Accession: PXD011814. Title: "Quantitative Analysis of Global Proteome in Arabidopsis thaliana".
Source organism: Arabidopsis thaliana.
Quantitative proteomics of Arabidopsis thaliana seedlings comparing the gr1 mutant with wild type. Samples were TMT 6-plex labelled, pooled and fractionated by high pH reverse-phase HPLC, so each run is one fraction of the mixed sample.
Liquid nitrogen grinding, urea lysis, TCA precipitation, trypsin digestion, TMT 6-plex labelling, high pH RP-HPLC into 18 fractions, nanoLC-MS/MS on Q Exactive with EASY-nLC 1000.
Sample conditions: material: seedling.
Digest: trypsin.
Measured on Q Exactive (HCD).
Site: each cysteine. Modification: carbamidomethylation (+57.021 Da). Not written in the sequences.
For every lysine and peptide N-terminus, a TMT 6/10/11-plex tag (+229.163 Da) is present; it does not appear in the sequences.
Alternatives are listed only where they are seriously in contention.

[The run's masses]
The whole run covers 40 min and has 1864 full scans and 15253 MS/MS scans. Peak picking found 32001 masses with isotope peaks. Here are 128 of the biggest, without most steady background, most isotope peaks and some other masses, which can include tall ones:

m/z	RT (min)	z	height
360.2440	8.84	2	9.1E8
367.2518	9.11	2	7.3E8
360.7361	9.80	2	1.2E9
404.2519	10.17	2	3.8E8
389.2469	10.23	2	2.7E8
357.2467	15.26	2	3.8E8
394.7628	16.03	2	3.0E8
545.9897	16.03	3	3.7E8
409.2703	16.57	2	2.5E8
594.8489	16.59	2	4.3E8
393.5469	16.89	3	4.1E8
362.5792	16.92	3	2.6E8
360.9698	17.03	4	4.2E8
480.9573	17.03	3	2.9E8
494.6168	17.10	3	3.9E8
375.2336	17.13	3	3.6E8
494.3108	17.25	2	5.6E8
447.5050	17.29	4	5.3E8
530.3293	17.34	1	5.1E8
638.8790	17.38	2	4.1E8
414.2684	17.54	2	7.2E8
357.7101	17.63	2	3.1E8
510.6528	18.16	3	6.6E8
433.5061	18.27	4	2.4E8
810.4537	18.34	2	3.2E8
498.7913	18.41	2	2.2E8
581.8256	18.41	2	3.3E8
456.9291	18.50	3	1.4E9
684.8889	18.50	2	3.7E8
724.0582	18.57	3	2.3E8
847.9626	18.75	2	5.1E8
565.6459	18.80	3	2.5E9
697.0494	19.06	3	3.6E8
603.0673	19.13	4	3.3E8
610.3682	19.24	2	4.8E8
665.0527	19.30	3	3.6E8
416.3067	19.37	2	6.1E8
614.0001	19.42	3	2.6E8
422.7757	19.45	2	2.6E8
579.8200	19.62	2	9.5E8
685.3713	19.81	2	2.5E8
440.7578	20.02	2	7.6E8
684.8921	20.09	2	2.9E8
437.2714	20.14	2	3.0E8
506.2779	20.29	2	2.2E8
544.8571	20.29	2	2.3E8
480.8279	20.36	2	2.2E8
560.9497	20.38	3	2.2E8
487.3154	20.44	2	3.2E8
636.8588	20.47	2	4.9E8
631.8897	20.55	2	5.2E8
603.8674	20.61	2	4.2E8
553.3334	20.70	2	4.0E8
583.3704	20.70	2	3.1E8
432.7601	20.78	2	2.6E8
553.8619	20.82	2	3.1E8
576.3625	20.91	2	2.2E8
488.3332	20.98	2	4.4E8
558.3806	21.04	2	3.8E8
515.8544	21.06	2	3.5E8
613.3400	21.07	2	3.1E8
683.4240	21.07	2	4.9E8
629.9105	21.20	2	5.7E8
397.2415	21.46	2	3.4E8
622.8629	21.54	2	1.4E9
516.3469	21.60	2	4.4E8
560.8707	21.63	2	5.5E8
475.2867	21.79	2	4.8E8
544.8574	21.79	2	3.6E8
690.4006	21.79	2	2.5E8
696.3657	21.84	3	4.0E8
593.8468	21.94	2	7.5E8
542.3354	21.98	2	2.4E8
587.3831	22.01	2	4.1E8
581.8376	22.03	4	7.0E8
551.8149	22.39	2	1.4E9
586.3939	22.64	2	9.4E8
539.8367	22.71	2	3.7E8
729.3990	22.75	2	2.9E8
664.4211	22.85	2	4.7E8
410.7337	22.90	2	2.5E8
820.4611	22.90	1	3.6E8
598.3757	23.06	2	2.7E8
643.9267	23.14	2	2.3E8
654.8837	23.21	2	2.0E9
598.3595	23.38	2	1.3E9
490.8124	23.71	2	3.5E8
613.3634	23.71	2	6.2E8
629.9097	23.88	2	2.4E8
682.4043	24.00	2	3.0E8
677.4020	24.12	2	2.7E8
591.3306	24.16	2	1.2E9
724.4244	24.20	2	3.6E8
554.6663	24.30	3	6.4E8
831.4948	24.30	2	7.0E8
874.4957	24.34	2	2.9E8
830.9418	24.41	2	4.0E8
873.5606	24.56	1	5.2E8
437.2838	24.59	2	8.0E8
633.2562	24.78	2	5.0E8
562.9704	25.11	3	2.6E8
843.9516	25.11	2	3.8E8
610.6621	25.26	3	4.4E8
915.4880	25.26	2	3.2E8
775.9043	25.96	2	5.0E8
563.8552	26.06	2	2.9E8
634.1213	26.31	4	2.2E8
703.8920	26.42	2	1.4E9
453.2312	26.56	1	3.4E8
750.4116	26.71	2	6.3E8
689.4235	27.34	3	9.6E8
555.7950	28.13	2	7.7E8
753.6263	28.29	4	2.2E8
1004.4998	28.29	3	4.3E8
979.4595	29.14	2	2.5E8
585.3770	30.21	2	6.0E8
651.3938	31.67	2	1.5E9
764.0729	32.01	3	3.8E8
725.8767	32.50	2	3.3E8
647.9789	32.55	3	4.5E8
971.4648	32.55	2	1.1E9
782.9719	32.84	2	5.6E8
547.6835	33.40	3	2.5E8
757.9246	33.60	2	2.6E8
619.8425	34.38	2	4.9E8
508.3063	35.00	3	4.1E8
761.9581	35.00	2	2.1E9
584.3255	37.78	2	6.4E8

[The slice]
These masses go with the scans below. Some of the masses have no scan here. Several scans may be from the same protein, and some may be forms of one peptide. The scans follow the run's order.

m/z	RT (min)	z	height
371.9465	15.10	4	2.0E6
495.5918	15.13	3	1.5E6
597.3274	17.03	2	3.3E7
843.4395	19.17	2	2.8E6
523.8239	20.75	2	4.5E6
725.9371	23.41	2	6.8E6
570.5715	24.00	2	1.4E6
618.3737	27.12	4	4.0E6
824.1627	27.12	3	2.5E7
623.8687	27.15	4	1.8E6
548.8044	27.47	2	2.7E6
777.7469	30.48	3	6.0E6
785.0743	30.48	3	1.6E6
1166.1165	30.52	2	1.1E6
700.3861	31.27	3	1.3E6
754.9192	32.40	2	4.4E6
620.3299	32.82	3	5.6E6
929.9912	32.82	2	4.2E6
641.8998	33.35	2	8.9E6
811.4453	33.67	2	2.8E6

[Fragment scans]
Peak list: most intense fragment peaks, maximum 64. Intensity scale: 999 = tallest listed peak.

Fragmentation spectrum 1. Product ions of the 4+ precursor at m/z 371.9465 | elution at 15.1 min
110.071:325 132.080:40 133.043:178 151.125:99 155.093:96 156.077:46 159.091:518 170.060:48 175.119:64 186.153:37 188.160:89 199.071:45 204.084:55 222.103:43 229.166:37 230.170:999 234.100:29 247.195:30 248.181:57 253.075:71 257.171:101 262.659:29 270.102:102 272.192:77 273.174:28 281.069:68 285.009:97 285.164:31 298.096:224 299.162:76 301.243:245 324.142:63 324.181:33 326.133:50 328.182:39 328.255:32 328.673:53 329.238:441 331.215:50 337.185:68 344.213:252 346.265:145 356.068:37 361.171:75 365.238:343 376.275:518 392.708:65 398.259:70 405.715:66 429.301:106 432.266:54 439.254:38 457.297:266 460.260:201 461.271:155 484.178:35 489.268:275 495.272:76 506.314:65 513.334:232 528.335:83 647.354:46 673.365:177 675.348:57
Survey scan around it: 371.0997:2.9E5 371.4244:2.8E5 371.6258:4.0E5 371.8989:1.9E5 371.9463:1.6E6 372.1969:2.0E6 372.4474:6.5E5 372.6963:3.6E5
Candidate sequences:
* VCWHCHK - 99%
From: Enhancer of mRNA-decapping protein 4 (VCS, Q9LTT8) (or a close relative)
Fragment annotation: 110.071 imm H; 133.043 imm C(cam); 159.091 imm W; 230.170 cleaved tag; 257.171 y_2 2+; 301.243 a_1; 328.673 y_3-NH3 2+; 329.238 b_1; 337.185 y_3 2+; 376.275 y_1; 405.715 y_4 2+; 461.271 a_2; 484.178 int(CWH); 489.268 b_2; 513.334 y_2; 647.354 a_3; 673.365 y_3; 675.348 b_3

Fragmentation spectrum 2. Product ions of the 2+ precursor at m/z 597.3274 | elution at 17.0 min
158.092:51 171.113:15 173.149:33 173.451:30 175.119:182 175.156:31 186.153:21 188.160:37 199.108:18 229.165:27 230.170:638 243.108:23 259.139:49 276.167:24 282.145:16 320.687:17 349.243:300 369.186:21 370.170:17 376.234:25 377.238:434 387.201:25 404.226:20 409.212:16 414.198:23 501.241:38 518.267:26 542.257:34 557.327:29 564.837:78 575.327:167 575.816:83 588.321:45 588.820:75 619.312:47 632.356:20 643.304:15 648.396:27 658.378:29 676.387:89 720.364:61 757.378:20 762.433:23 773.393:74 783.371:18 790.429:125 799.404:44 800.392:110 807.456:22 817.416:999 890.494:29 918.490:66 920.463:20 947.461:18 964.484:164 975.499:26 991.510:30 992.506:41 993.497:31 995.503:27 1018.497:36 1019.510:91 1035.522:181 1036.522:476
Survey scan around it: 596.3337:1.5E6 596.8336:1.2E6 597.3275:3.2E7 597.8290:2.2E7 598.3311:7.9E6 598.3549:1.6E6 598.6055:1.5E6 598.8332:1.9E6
Candidate sequences:
* FPTTNQTR - 99%
From: alcohol dehydrogenase (AT9943_LOCUS1960, A0A7G2DSL7) (or a close relative)
Fragment annotation: 158.092 y_1-NH3; 171.113 int(PT-CO); 175.119 y_1; 199.108 int(PT); 230.170 cleaved tag; 243.108 int(NQ); 259.139 y_2-NH3; 276.167 y_2; 349.243 a_1; 377.238 b_1; 387.201 y_3-NH3; 404.226 y_3; 409.212 y_7 2+; 414.198 int(PTTN); 501.241 y_4-NH3; 518.267 y_4; 542.257 int(PTTNQ); 557.327 b_3-H2O; 588.321 parent-H2O 2+; 588.820 parent-NH3 2+; 619.312 y_5; 643.304 int(PTTNQT); 648.396 a_4; 658.378 b_4-H2O; 676.387 b_4; 720.364 y_6; 762.433 a_5; 790.429 b_5; 799.404 y_7-H2O; 800.392 y_7-NH3; 817.416 y_7; 890.494 a_6; 918.490 b_6

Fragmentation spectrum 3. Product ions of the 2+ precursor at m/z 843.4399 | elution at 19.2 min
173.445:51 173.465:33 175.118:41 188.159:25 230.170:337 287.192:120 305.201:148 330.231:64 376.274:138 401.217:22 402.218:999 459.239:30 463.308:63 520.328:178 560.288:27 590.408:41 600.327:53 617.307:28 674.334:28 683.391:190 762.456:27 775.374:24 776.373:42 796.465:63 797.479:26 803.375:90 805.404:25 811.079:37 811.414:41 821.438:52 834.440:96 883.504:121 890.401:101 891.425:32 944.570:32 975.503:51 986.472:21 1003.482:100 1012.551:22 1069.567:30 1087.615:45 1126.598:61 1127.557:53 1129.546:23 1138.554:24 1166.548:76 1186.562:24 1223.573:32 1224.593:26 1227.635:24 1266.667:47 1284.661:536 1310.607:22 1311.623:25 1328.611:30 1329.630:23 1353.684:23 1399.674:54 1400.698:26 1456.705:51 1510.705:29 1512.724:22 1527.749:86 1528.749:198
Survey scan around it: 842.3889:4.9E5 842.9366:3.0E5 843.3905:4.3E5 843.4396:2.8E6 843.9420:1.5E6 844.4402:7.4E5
Candidate sequences:
* GN(+0.98)GTGGESIYGSK - 99%
From: Peptidyl-prolyl cis-trans isomerase CYP19-3 (CYP19-3, Q38867) (or a close relative)
Fragment annotation: 230.170 cleaved tag; 287.192 b_1; 376.274 y_1; 402.218 b_2; 459.239 b_3; 463.308 y_2; 520.328 y_3; 560.288 b_4; 617.307 b_5; 674.334 b_6; 683.391 y_4; 775.374 a_7; 796.465 y_5; 803.375 b_7; 834.440 parent-H2O 2+; 883.504 y_6; 890.401 b_8; 986.472 b_9-NH3; 1003.482 b_9; 1012.551 y_7; 1069.567 y_8; 1126.598 y_9; 1138.554 a_10; 1166.548 b_10; 1223.573 b_11; 1227.635 y_10; 1266.667 y_11-H2O; 1284.661 y_11; 1310.607 b_12; 1399.674 y_12

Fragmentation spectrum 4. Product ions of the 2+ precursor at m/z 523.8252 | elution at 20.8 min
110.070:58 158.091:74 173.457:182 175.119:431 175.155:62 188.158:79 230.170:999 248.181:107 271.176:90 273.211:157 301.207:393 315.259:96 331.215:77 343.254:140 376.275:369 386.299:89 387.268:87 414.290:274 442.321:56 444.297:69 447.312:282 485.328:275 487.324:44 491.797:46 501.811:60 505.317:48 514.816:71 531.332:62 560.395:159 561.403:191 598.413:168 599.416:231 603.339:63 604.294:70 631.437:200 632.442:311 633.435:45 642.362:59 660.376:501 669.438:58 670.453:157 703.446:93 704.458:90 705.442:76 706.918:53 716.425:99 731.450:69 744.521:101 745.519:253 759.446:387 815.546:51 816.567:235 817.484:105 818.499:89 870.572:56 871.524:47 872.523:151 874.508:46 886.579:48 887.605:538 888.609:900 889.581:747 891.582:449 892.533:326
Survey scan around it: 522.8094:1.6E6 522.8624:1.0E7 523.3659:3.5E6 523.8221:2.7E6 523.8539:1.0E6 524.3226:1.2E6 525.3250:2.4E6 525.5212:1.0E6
Candidate sequences:
* TISEVIR - 99%
From: alcohol dehydrogenase (AT9943_LOCUS1960, A0A7G2DSL7)
Fragment annotation: 158.091 y_1-NH3; 175.119 y_1; 230.170 cleaved tag; 271.176 y_2-NH3; 331.215 b_1; 387.268 y_3; 444.297 b_2; 514.816 parent-H2O 2+; 531.332 b_3; 603.339 y_5; 642.362 b_4-H2O; 660.376 b_4; 716.425 y_6; 731.450 a_5; 759.446 b_5; 872.523 b_6

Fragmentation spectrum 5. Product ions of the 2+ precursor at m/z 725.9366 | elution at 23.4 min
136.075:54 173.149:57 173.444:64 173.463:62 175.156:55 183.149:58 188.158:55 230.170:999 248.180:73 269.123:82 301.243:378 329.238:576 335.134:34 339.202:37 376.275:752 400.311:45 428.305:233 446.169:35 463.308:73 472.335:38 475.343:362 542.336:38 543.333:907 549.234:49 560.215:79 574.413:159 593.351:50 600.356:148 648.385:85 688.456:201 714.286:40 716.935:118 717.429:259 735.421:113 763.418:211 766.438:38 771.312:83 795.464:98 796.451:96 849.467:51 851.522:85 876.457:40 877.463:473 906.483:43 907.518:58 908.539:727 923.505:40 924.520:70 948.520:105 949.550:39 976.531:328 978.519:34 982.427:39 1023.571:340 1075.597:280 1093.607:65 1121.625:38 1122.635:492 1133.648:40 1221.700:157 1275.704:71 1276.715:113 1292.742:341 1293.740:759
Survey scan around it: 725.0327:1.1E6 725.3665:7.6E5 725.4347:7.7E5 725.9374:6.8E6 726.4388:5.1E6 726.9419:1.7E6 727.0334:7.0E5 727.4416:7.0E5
Candidate sequences:
* VVDGYNVVK - 99%
From: Peptidyl-prolyl cis-trans isomerase CYP19-3 (CYP19-3, Q38867)
Fragment annotation: 136.075 imm Y; 230.170 cleaved tag; 301.243 a_1; 329.238 b_1; 335.134 int(GYN); 376.275 y_1; 400.311 a_2; 428.305 b_2; 475.343 y_2; 543.333 b_3; 574.413 y_3; 600.356 b_4; 688.456 y_4; 716.935 parent-H2O 2+; 717.429 parent-NH3 2+; 735.421 a_5; 763.418 b_5; 849.467 a_6; 851.522 y_5; 877.463 b_6; 908.539 y_6; 976.531 b_7; 1023.571 y_7; 1075.597 b_8; 1122.635 y_8

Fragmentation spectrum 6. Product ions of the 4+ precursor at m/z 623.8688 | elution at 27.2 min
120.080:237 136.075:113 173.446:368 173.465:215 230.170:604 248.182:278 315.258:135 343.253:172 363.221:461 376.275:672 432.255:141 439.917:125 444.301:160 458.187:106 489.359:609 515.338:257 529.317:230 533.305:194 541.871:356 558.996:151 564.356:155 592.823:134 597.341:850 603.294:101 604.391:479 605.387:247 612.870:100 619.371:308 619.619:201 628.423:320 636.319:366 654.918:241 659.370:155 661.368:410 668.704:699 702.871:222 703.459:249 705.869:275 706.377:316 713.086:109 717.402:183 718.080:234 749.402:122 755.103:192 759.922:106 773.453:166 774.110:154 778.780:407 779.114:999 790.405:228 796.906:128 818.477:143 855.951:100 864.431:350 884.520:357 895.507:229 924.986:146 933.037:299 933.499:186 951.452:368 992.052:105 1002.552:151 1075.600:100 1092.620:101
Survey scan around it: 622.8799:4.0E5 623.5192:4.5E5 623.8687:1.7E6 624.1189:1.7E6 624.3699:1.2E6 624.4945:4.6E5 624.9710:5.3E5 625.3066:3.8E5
Candidate sequences: none found

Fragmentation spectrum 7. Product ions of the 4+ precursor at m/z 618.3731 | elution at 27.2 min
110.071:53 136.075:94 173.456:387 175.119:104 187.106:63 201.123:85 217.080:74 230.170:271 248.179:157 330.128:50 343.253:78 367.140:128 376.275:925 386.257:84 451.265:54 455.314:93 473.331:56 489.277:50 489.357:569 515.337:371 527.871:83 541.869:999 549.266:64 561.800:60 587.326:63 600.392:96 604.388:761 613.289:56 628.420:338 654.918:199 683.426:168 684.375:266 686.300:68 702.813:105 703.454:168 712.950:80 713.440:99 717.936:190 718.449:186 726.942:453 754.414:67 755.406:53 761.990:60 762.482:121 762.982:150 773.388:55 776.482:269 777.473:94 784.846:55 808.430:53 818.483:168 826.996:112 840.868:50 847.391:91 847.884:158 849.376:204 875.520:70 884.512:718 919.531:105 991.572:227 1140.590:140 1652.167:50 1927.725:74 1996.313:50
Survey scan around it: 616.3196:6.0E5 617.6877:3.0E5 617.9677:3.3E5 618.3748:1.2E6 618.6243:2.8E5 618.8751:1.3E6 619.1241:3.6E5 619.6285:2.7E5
Candidate sequences:
* LTAIPKPEGSVTDVDLK - 99%
From: Probable desiccation-related protein LEA14 (LEA14, O03983)
Fragment annotation: 187.106 int(SV); 201.123 int(VT); 217.080 int(TD); 230.170 cleaved tag; 330.128 int(DVD); 343.253 b_1; 376.275 y_1; 451.265 y_6-H2O 2+; 455.314 int(PK); 489.357 y_2; 515.337 b_3; 541.869 b_6 2+; 604.388 y_3; 628.420 b_4; 654.918 b_8 2+; 683.426 b_9 2+; 703.454 y_4; 717.936 b_10-H2O 2+; 726.942 b_10 2+; 776.482 b_11 2+; 818.483 y_5; 826.996 b_12 2+; 875.520 b_13-H2O 2+; 884.512 b_13 2+; 919.531 y_6; 991.572 b_15 2+

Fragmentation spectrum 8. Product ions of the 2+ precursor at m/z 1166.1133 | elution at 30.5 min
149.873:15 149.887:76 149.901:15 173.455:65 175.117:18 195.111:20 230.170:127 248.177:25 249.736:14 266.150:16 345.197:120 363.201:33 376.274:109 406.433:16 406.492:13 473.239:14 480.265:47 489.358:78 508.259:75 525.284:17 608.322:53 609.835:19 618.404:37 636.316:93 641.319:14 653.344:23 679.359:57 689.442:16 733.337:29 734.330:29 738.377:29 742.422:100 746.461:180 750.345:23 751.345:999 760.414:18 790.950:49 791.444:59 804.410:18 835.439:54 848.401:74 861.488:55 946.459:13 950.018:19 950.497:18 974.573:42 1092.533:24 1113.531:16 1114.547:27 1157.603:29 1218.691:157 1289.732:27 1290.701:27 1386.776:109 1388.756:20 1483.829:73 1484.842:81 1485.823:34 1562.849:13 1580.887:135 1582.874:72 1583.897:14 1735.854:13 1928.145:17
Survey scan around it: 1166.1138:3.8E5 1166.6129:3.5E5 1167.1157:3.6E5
Candidate sequences:
* DYQDPPPAPFIDGAELK - 99%
From: Aquaporin PIP2-1 (PIP2-1, P43286)
Fragment annotation: 195.111 int(PP); 230.170 cleaved tag; 266.150 int(PPA); 345.197 b_1; 363.201 int(PPPA); 376.274 y_1; 473.239 int(PFID); 480.265 a_2; 489.358 y_2; 508.259 b_2; 608.322 a_3; 618.404 y_3; 636.316 b_3; 689.442 y_4; 733.337 b_4-H2O; 734.330 b_4-NH3; 742.422 y_12 2+; 746.461 y_5; 751.345 b_4; 790.950 y_13 2+; 848.401 b_5; 861.488 y_6; 974.573 y_7; 1113.531 b_8; 1157.603 parent-NH3 2+; 1218.691 y_9; 1289.732 y_10; 1386.776 y_11; 1483.829 y_12; 1484.842 y_12 M+1; 1580.887 y_13

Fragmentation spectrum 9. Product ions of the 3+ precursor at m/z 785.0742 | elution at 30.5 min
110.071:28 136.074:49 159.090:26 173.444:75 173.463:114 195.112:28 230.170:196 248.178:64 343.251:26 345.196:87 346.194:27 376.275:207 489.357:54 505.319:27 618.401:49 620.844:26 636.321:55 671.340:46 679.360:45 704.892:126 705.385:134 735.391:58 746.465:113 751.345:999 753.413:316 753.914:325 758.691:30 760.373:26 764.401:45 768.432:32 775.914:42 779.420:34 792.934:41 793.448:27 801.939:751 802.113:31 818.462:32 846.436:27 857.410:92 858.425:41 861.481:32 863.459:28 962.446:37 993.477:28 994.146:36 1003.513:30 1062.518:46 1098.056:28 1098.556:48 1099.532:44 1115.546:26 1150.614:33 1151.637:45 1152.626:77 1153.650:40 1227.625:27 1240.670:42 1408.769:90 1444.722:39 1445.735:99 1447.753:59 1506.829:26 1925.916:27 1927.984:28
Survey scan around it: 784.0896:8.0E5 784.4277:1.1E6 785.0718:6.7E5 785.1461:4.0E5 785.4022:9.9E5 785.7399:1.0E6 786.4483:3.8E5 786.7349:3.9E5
Compared with scan 8, the neutral mass is about 21.99 Da heavier. Shared peaks include scan 8's b_1, b_3, b_4, y_1, y_2, y_3 and y_5. Shifted by that mass, divided by the ion's charge: that scan's y_9 to 1240.670, y_11 to 1408.769, y_12 2+ to 753.413, y_13 2+ to 801.939.
Candidate sequences:
* DYQDPPPAPFIDGAELK with a sodium ion in place of a proton (+21.982 Da); the site is not settled - 90%
From: Aquaporin PIP2-1 (PIP2-1, P43286)
Fragment annotation: 136.074 imm Y; 195.112 int(PP); 230.170 cleaved tag; 345.196 b_1; 376.275 y_1; 489.357 y_2; 618.401 y_3; 620.844 y_9 2+; 636.321 b_3; 704.892 y_11 2+; 746.465 y_5; 751.345 b_4; 753.413 y_12 2+; 753.914 y_12 2+ M+1; 792.934 y_13-H2O 2+; 801.939 y_13 2+; 1240.670 y_9; 1408.769 y_11

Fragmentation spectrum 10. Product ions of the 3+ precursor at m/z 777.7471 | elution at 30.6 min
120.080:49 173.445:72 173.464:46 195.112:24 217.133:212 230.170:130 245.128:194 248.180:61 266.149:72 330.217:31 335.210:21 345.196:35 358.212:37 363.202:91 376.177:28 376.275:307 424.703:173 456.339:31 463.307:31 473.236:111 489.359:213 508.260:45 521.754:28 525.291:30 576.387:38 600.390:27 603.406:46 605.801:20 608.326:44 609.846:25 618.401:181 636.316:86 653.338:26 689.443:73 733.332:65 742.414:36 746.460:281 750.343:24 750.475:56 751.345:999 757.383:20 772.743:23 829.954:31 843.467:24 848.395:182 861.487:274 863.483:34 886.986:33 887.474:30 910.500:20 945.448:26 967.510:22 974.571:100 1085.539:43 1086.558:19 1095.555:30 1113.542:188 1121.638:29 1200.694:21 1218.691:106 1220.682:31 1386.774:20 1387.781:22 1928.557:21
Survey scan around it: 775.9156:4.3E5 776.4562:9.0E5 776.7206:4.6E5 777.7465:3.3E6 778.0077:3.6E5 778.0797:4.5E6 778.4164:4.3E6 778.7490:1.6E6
The same neutral mass as scan 8, in a different charge state and at about the same time. The peaks in common include scan 8's y_3, y_4, y_5, y_6, y_7, y_9, y_11 and y_12 2+.
Candidate sequences:
* DYQDPPPAPFIDGAELK - 99%
From: Aquaporin PIP2-1 (PIP2-1, P43286)
Fragment annotation: 120.080 imm F; 195.112 int(PP); 217.133 int(PF-CO); 230.170 cleaved tag; 245.128 int(PF); 266.149 int(PPA); 345.196 b_1; 358.212 int(PFI); 363.202 int(PPPA); 376.275 y_1; 473.236 int(PFID); 489.359 y_2; 508.260 b_2; 600.390 y_3-H2O; 608.326 a_3; 609.846 y_9 2+; 618.401 y_3; 636.316 b_3; 689.443 y_4; 733.332 b_4-H2O; 742.414 y_12 2+; 746.460 y_5; 751.345 b_4; 848.395 b_5; 861.487 y_6; 945.448 b_6; 974.571 y_7; 1085.539 a_8; 1113.542 b_8; 1121.638 y_8; 1218.691 y_9; 1386.774 y_11; 1387.781 y_11 M+1

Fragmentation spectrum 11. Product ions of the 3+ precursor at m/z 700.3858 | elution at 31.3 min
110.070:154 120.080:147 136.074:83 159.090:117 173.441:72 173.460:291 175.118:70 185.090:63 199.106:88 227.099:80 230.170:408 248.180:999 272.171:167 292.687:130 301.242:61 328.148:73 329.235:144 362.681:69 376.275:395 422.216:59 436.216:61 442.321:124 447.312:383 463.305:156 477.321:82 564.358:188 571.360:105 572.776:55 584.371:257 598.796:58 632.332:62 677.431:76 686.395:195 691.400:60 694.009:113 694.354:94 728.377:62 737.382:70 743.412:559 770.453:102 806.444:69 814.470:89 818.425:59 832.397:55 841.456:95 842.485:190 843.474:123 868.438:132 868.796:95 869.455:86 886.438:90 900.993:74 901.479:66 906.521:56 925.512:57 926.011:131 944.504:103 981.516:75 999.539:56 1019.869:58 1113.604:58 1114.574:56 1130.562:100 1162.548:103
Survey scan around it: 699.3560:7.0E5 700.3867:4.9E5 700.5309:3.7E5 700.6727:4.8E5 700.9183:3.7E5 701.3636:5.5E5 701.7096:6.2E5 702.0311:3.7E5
Candidate sequences:
* LVCTDGTEGLFISTK - 85%
From: L-gulonolactone oxidase 2 (GULLO2, Q6NQ66)
Fragment annotation: 120.080 imm F; 230.170 cleaved tag; 376.275 y_1; 442.321 b_2; 477.321 y_2; 564.358 y_3; 677.431 y_4; 818.425 b_5; 1162.548 b_9

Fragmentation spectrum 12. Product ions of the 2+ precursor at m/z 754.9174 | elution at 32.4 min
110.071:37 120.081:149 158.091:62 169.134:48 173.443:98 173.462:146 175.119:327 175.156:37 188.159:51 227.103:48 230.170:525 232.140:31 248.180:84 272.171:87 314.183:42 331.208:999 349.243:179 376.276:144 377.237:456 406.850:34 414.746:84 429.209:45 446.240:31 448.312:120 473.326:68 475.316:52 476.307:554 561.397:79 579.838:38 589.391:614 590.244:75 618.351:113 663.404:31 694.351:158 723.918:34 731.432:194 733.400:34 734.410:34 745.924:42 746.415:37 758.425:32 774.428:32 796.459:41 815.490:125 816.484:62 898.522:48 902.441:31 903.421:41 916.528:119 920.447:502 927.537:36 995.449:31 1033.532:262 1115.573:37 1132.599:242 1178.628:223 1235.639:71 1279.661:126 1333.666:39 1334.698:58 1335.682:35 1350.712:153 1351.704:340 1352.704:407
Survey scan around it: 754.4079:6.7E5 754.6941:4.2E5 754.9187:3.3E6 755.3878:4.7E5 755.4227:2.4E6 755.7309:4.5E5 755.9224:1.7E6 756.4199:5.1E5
Candidate sequences:
* FVLPETFDGVR - 99%
From: Glucomannan 4-beta-mannosyltransferase 2 (CSLA2, Q9FNI7)
Fragment annotation: 120.081 imm F; 158.091 y_1-NH3; 175.119 y_1; 227.103 int(PE); 230.170 cleaved tag; 314.183 y_3-NH3; 331.208 y_3; 349.243 a_1; 377.237 b_1; 429.209 y_4-NH3; 446.240 y_4; 448.312 a_2; 476.307 b_2; 561.397 a_3; 589.391 b_3; 590.244 int(PETFD); 694.351 y_6; 815.490 b_5; 898.522 b_6-H2O; 902.441 y_8-H2O; 903.421 y_8-NH3; 916.528 b_6; 920.447 y_8; 1033.532 y_9; 1115.573 y_10-NH3; 1132.599 y_10; 1178.628 b_8

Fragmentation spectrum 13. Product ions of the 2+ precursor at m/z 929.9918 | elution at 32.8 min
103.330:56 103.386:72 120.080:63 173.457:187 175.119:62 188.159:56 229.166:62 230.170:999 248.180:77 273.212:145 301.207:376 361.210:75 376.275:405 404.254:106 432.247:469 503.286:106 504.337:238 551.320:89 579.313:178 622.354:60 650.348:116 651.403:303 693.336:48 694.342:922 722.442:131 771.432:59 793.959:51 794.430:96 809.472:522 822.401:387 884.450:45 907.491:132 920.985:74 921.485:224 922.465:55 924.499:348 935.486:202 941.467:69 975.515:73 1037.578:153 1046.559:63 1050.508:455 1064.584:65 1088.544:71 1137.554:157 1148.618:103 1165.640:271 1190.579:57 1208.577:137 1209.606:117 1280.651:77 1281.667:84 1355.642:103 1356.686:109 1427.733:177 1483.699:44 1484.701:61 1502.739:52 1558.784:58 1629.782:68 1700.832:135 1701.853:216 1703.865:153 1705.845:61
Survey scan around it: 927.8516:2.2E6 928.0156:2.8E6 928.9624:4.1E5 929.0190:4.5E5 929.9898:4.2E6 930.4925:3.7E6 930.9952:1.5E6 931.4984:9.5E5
Candidate sequences:
* AMFDQIDSAFQK - 99%
From: Enhancer of mRNA-decapping protein 4 (VCS, Q9LTT8)
Fragment annotation: 120.080 imm F; 230.170 cleaved tag; 273.212 a_1; 301.207 b_1; 376.275 y_1; 404.254 a_2; 432.247 b_2; 504.337 y_2; 551.320 a_3; 579.313 b_3; 651.403 y_3; 694.342 b_4; 722.442 y_4; 809.472 y_5; 822.401 b_5; 907.491 a_6; 920.985 parent-H2O 2+; 921.485 parent-NH3 2+; 924.499 y_6; 935.486 b_6; 1037.578 y_7; 1050.508 b_7; 1137.554 b_8; 1148.618 y_8-NH3; 1165.640 y_8; 1190.579 b_9-H2O; 1208.577 b_9; 1280.651 y_9; 1355.642 b_10; 1427.733 y_10; 1483.699 b_11; 1484.701 b_11 M+1; 1558.784 y_11

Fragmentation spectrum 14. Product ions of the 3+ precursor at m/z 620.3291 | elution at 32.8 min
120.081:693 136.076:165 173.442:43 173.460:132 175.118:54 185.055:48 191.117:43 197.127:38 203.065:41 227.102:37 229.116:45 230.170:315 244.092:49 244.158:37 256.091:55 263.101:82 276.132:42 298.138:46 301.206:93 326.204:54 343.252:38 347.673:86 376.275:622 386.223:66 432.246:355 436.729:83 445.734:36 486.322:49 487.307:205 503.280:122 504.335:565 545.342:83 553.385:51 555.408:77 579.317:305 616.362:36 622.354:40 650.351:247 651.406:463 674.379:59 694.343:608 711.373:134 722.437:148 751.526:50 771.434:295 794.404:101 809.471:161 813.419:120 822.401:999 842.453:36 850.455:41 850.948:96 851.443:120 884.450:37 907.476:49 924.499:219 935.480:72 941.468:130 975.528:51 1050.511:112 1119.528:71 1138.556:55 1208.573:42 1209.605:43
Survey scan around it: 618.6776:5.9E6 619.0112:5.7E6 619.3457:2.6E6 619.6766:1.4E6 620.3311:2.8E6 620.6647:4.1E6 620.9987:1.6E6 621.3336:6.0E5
The same neutral mass as scan 13, at another charge and at about the same time. Shared peaks include that scan's b_7, b_9, y_1, y_2, y_3, y_4, y_5 and y_6.
Candidate sequences:
* AMFDQIDSAFQK - 99%
From: Enhancer of mRNA-decapping protein 4 (VCS, Q9LTT8)
Fragment annotation: 120.081 imm F; 185.055 int(DS-H2O); 203.065 int(DS); 229.116 int(ID); 230.170 cleaved tag; 244.092 int(DQ); 244.158 y_2-NH3 2+; 263.101 int(FD); 276.132 int(FQ); 301.206 b_1; 326.204 y_3 2+; 376.275 y_1; 432.246 b_2; 486.322 y_2-H2O; 487.307 y_2-NH3; 504.335 y_2; 579.317 b_3; 651.406 y_3; 694.343 b_4; 722.437 y_4; 794.404 a_5; 809.471 y_5; 822.401 b_5; 907.476 y_6-NH3; 924.499 y_6; 935.480 b_6; 1050.511 b_7; 1119.528 b_8-H2O; 1208.573 b_9

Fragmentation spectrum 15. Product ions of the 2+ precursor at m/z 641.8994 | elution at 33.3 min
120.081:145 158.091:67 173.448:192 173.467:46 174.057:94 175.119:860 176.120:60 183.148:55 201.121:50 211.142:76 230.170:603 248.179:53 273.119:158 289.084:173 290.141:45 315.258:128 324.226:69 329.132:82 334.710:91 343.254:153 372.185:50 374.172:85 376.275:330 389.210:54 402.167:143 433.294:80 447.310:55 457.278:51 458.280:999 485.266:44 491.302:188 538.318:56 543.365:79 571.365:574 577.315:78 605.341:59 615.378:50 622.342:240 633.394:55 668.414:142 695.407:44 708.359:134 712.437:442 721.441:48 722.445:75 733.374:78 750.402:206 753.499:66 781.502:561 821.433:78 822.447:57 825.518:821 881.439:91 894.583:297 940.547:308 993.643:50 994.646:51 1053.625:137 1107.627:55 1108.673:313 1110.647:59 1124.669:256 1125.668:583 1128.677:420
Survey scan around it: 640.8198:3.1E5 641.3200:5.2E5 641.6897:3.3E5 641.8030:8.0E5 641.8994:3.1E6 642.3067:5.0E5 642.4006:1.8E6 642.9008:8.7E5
Candidate sequences:
* LDIPILVDR - 99%
From: alcohol dehydrogenase (AT9943_LOCUS1960, A0A7G2DSL7)
Fragment annotation: 158.091 y_1-NH3; 175.119 y_1; 176.120 y_1 M+1; 183.148 int(IP-CO); 211.142 int(IP); 230.170 cleaved tag; 273.119 y_2-NH3; 290.141 y_2; 315.258 a_1; 324.226 int(IPI); 343.254 b_1; 372.185 y_3-NH3; 389.210 y_3; 458.280 b_2; 485.266 y_4-NH3; 538.318 int(PILVD); 543.365 a_3; 571.365 b_3; 615.378 y_5; 633.394 parent-NH3 2+; 668.414 b_4; 695.407 y_6-NH3; 712.437 y_6; 781.502 b_5; 825.518 y_7; 894.583 b_6; 940.547 y_8; 993.643 b_7; 994.646 b_7 M+1; 1108.673 b_8

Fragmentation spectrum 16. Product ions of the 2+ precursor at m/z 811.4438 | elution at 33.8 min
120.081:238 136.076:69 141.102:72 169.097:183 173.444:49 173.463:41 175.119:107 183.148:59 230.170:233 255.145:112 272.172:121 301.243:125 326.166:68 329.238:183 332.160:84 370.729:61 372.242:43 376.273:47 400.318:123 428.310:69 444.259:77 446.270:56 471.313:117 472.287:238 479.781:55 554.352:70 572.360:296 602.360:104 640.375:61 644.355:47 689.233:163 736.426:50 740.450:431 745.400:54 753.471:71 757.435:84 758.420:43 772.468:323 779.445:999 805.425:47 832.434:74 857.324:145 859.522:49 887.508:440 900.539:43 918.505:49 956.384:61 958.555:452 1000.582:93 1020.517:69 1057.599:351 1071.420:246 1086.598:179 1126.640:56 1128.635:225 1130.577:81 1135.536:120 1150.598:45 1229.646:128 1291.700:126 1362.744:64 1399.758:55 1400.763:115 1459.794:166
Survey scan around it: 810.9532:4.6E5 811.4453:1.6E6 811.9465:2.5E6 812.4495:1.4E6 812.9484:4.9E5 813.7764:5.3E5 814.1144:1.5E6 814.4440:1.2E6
Candidate sequences:
* VVM(+15.99)ELFADVTPR - 99%
From: Peptidyl-prolyl cis-trans isomerase CYP19-3 (CYP19-3, Q38867)
Fragment annotation: 120.081 imm F; 175.119 y_1; 230.170 cleaved tag; 255.145 y_2-NH3; 272.172 y_2; 301.243 a_1; 329.238 b_1; 400.318 a_2; 428.310 b_2; 472.287 y_4; 753.471 b_5-CH4SO; 779.445 parent-CH4SO 2+; 805.425 y_7; 900.539 b_6-CH4SO; 918.505 y_8; 1086.598 b_8-CH4SO; 1130.577 y_10-CH4SO; 1150.598 b_8; 1229.646 y_11-CH4SO

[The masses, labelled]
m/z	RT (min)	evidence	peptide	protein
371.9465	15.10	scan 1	VCWHCHK	VCS (or a close relative)
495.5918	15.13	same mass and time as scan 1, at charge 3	VCWHCHK	VCS (or a close relative)
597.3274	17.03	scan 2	FPTTNQTR	alcohol dehydrogenase (A0A7G2DSL7) (or a close relative)
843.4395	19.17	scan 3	GN(+0.98)GTGGESIYGSK	CYP19-3 (or a close relative)
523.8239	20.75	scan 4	TISEVIR	alcohol dehydrogenase (A0A7G2DSL7)
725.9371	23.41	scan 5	VVDGYNVVK	CYP19-3
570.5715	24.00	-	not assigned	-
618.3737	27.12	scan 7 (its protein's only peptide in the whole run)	LTAIPKPEGSVTDVDLK	LEA14 (rests on one peptide)
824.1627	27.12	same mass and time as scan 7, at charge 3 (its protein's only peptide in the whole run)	LTAIPKPEGSVTDVDLK	LEA14 (rests on one peptide)
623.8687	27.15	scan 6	not assigned	-
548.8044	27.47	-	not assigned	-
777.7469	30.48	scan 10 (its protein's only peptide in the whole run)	DYQDPPPAPFIDGAELK	PIP2-1 (rests on one peptide)
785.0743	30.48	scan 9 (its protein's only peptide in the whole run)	DYQDPPPAPFIDGAELK, carrying a sodium ion in place of a proton (+21.982 Da) at an undetermined site	PIP2-1 (rests on one peptide)
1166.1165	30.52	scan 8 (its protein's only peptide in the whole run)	DYQDPPPAPFIDGAELK	PIP2-1 (rests on one peptide)
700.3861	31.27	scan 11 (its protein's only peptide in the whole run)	LVCTDGTEGLFISTK	GULLO2 (rests on one peptide)
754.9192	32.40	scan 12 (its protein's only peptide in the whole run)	FVLPETFDGVR	CSLA2 (rests on one peptide)
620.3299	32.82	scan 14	AMFDQIDSAFQK	VCS
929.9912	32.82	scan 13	AMFDQIDSAFQK	VCS
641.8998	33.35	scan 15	LDIPILVDR	alcohol dehydrogenase (A0A7G2DSL7)
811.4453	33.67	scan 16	VVM(+15.99)ELFADVTPR	CYP19-3

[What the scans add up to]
- Scans 1, 13 and 14: 2 peptides of Enhancer of mRNA-decapping protein 4 (VCS, Q9LTT8). These scans cover residues 300-306 and 1112-1123 of its 1344 residues. 1 of the peptides could also come from a close relative.
- Scans 2, 4 and 15: 3 peptides of alcohol dehydrogenase (AT9943_LOCUS1960, A0A7G2DSL7). These scans cover residues 259-265, 336-344 and 533-540 of its 596 residues. 1 of the peptides could also come from a close relative.
- Scans 3, 5 and 16: 3 peptides of Peptidyl-prolyl cis-trans isomerase CYP19-3 (CYP19-3, Q38867). These scans cover residues 20-31, 77-89 and 139-147 of its 176 residues. 1 of the peptides could also come from a close relative.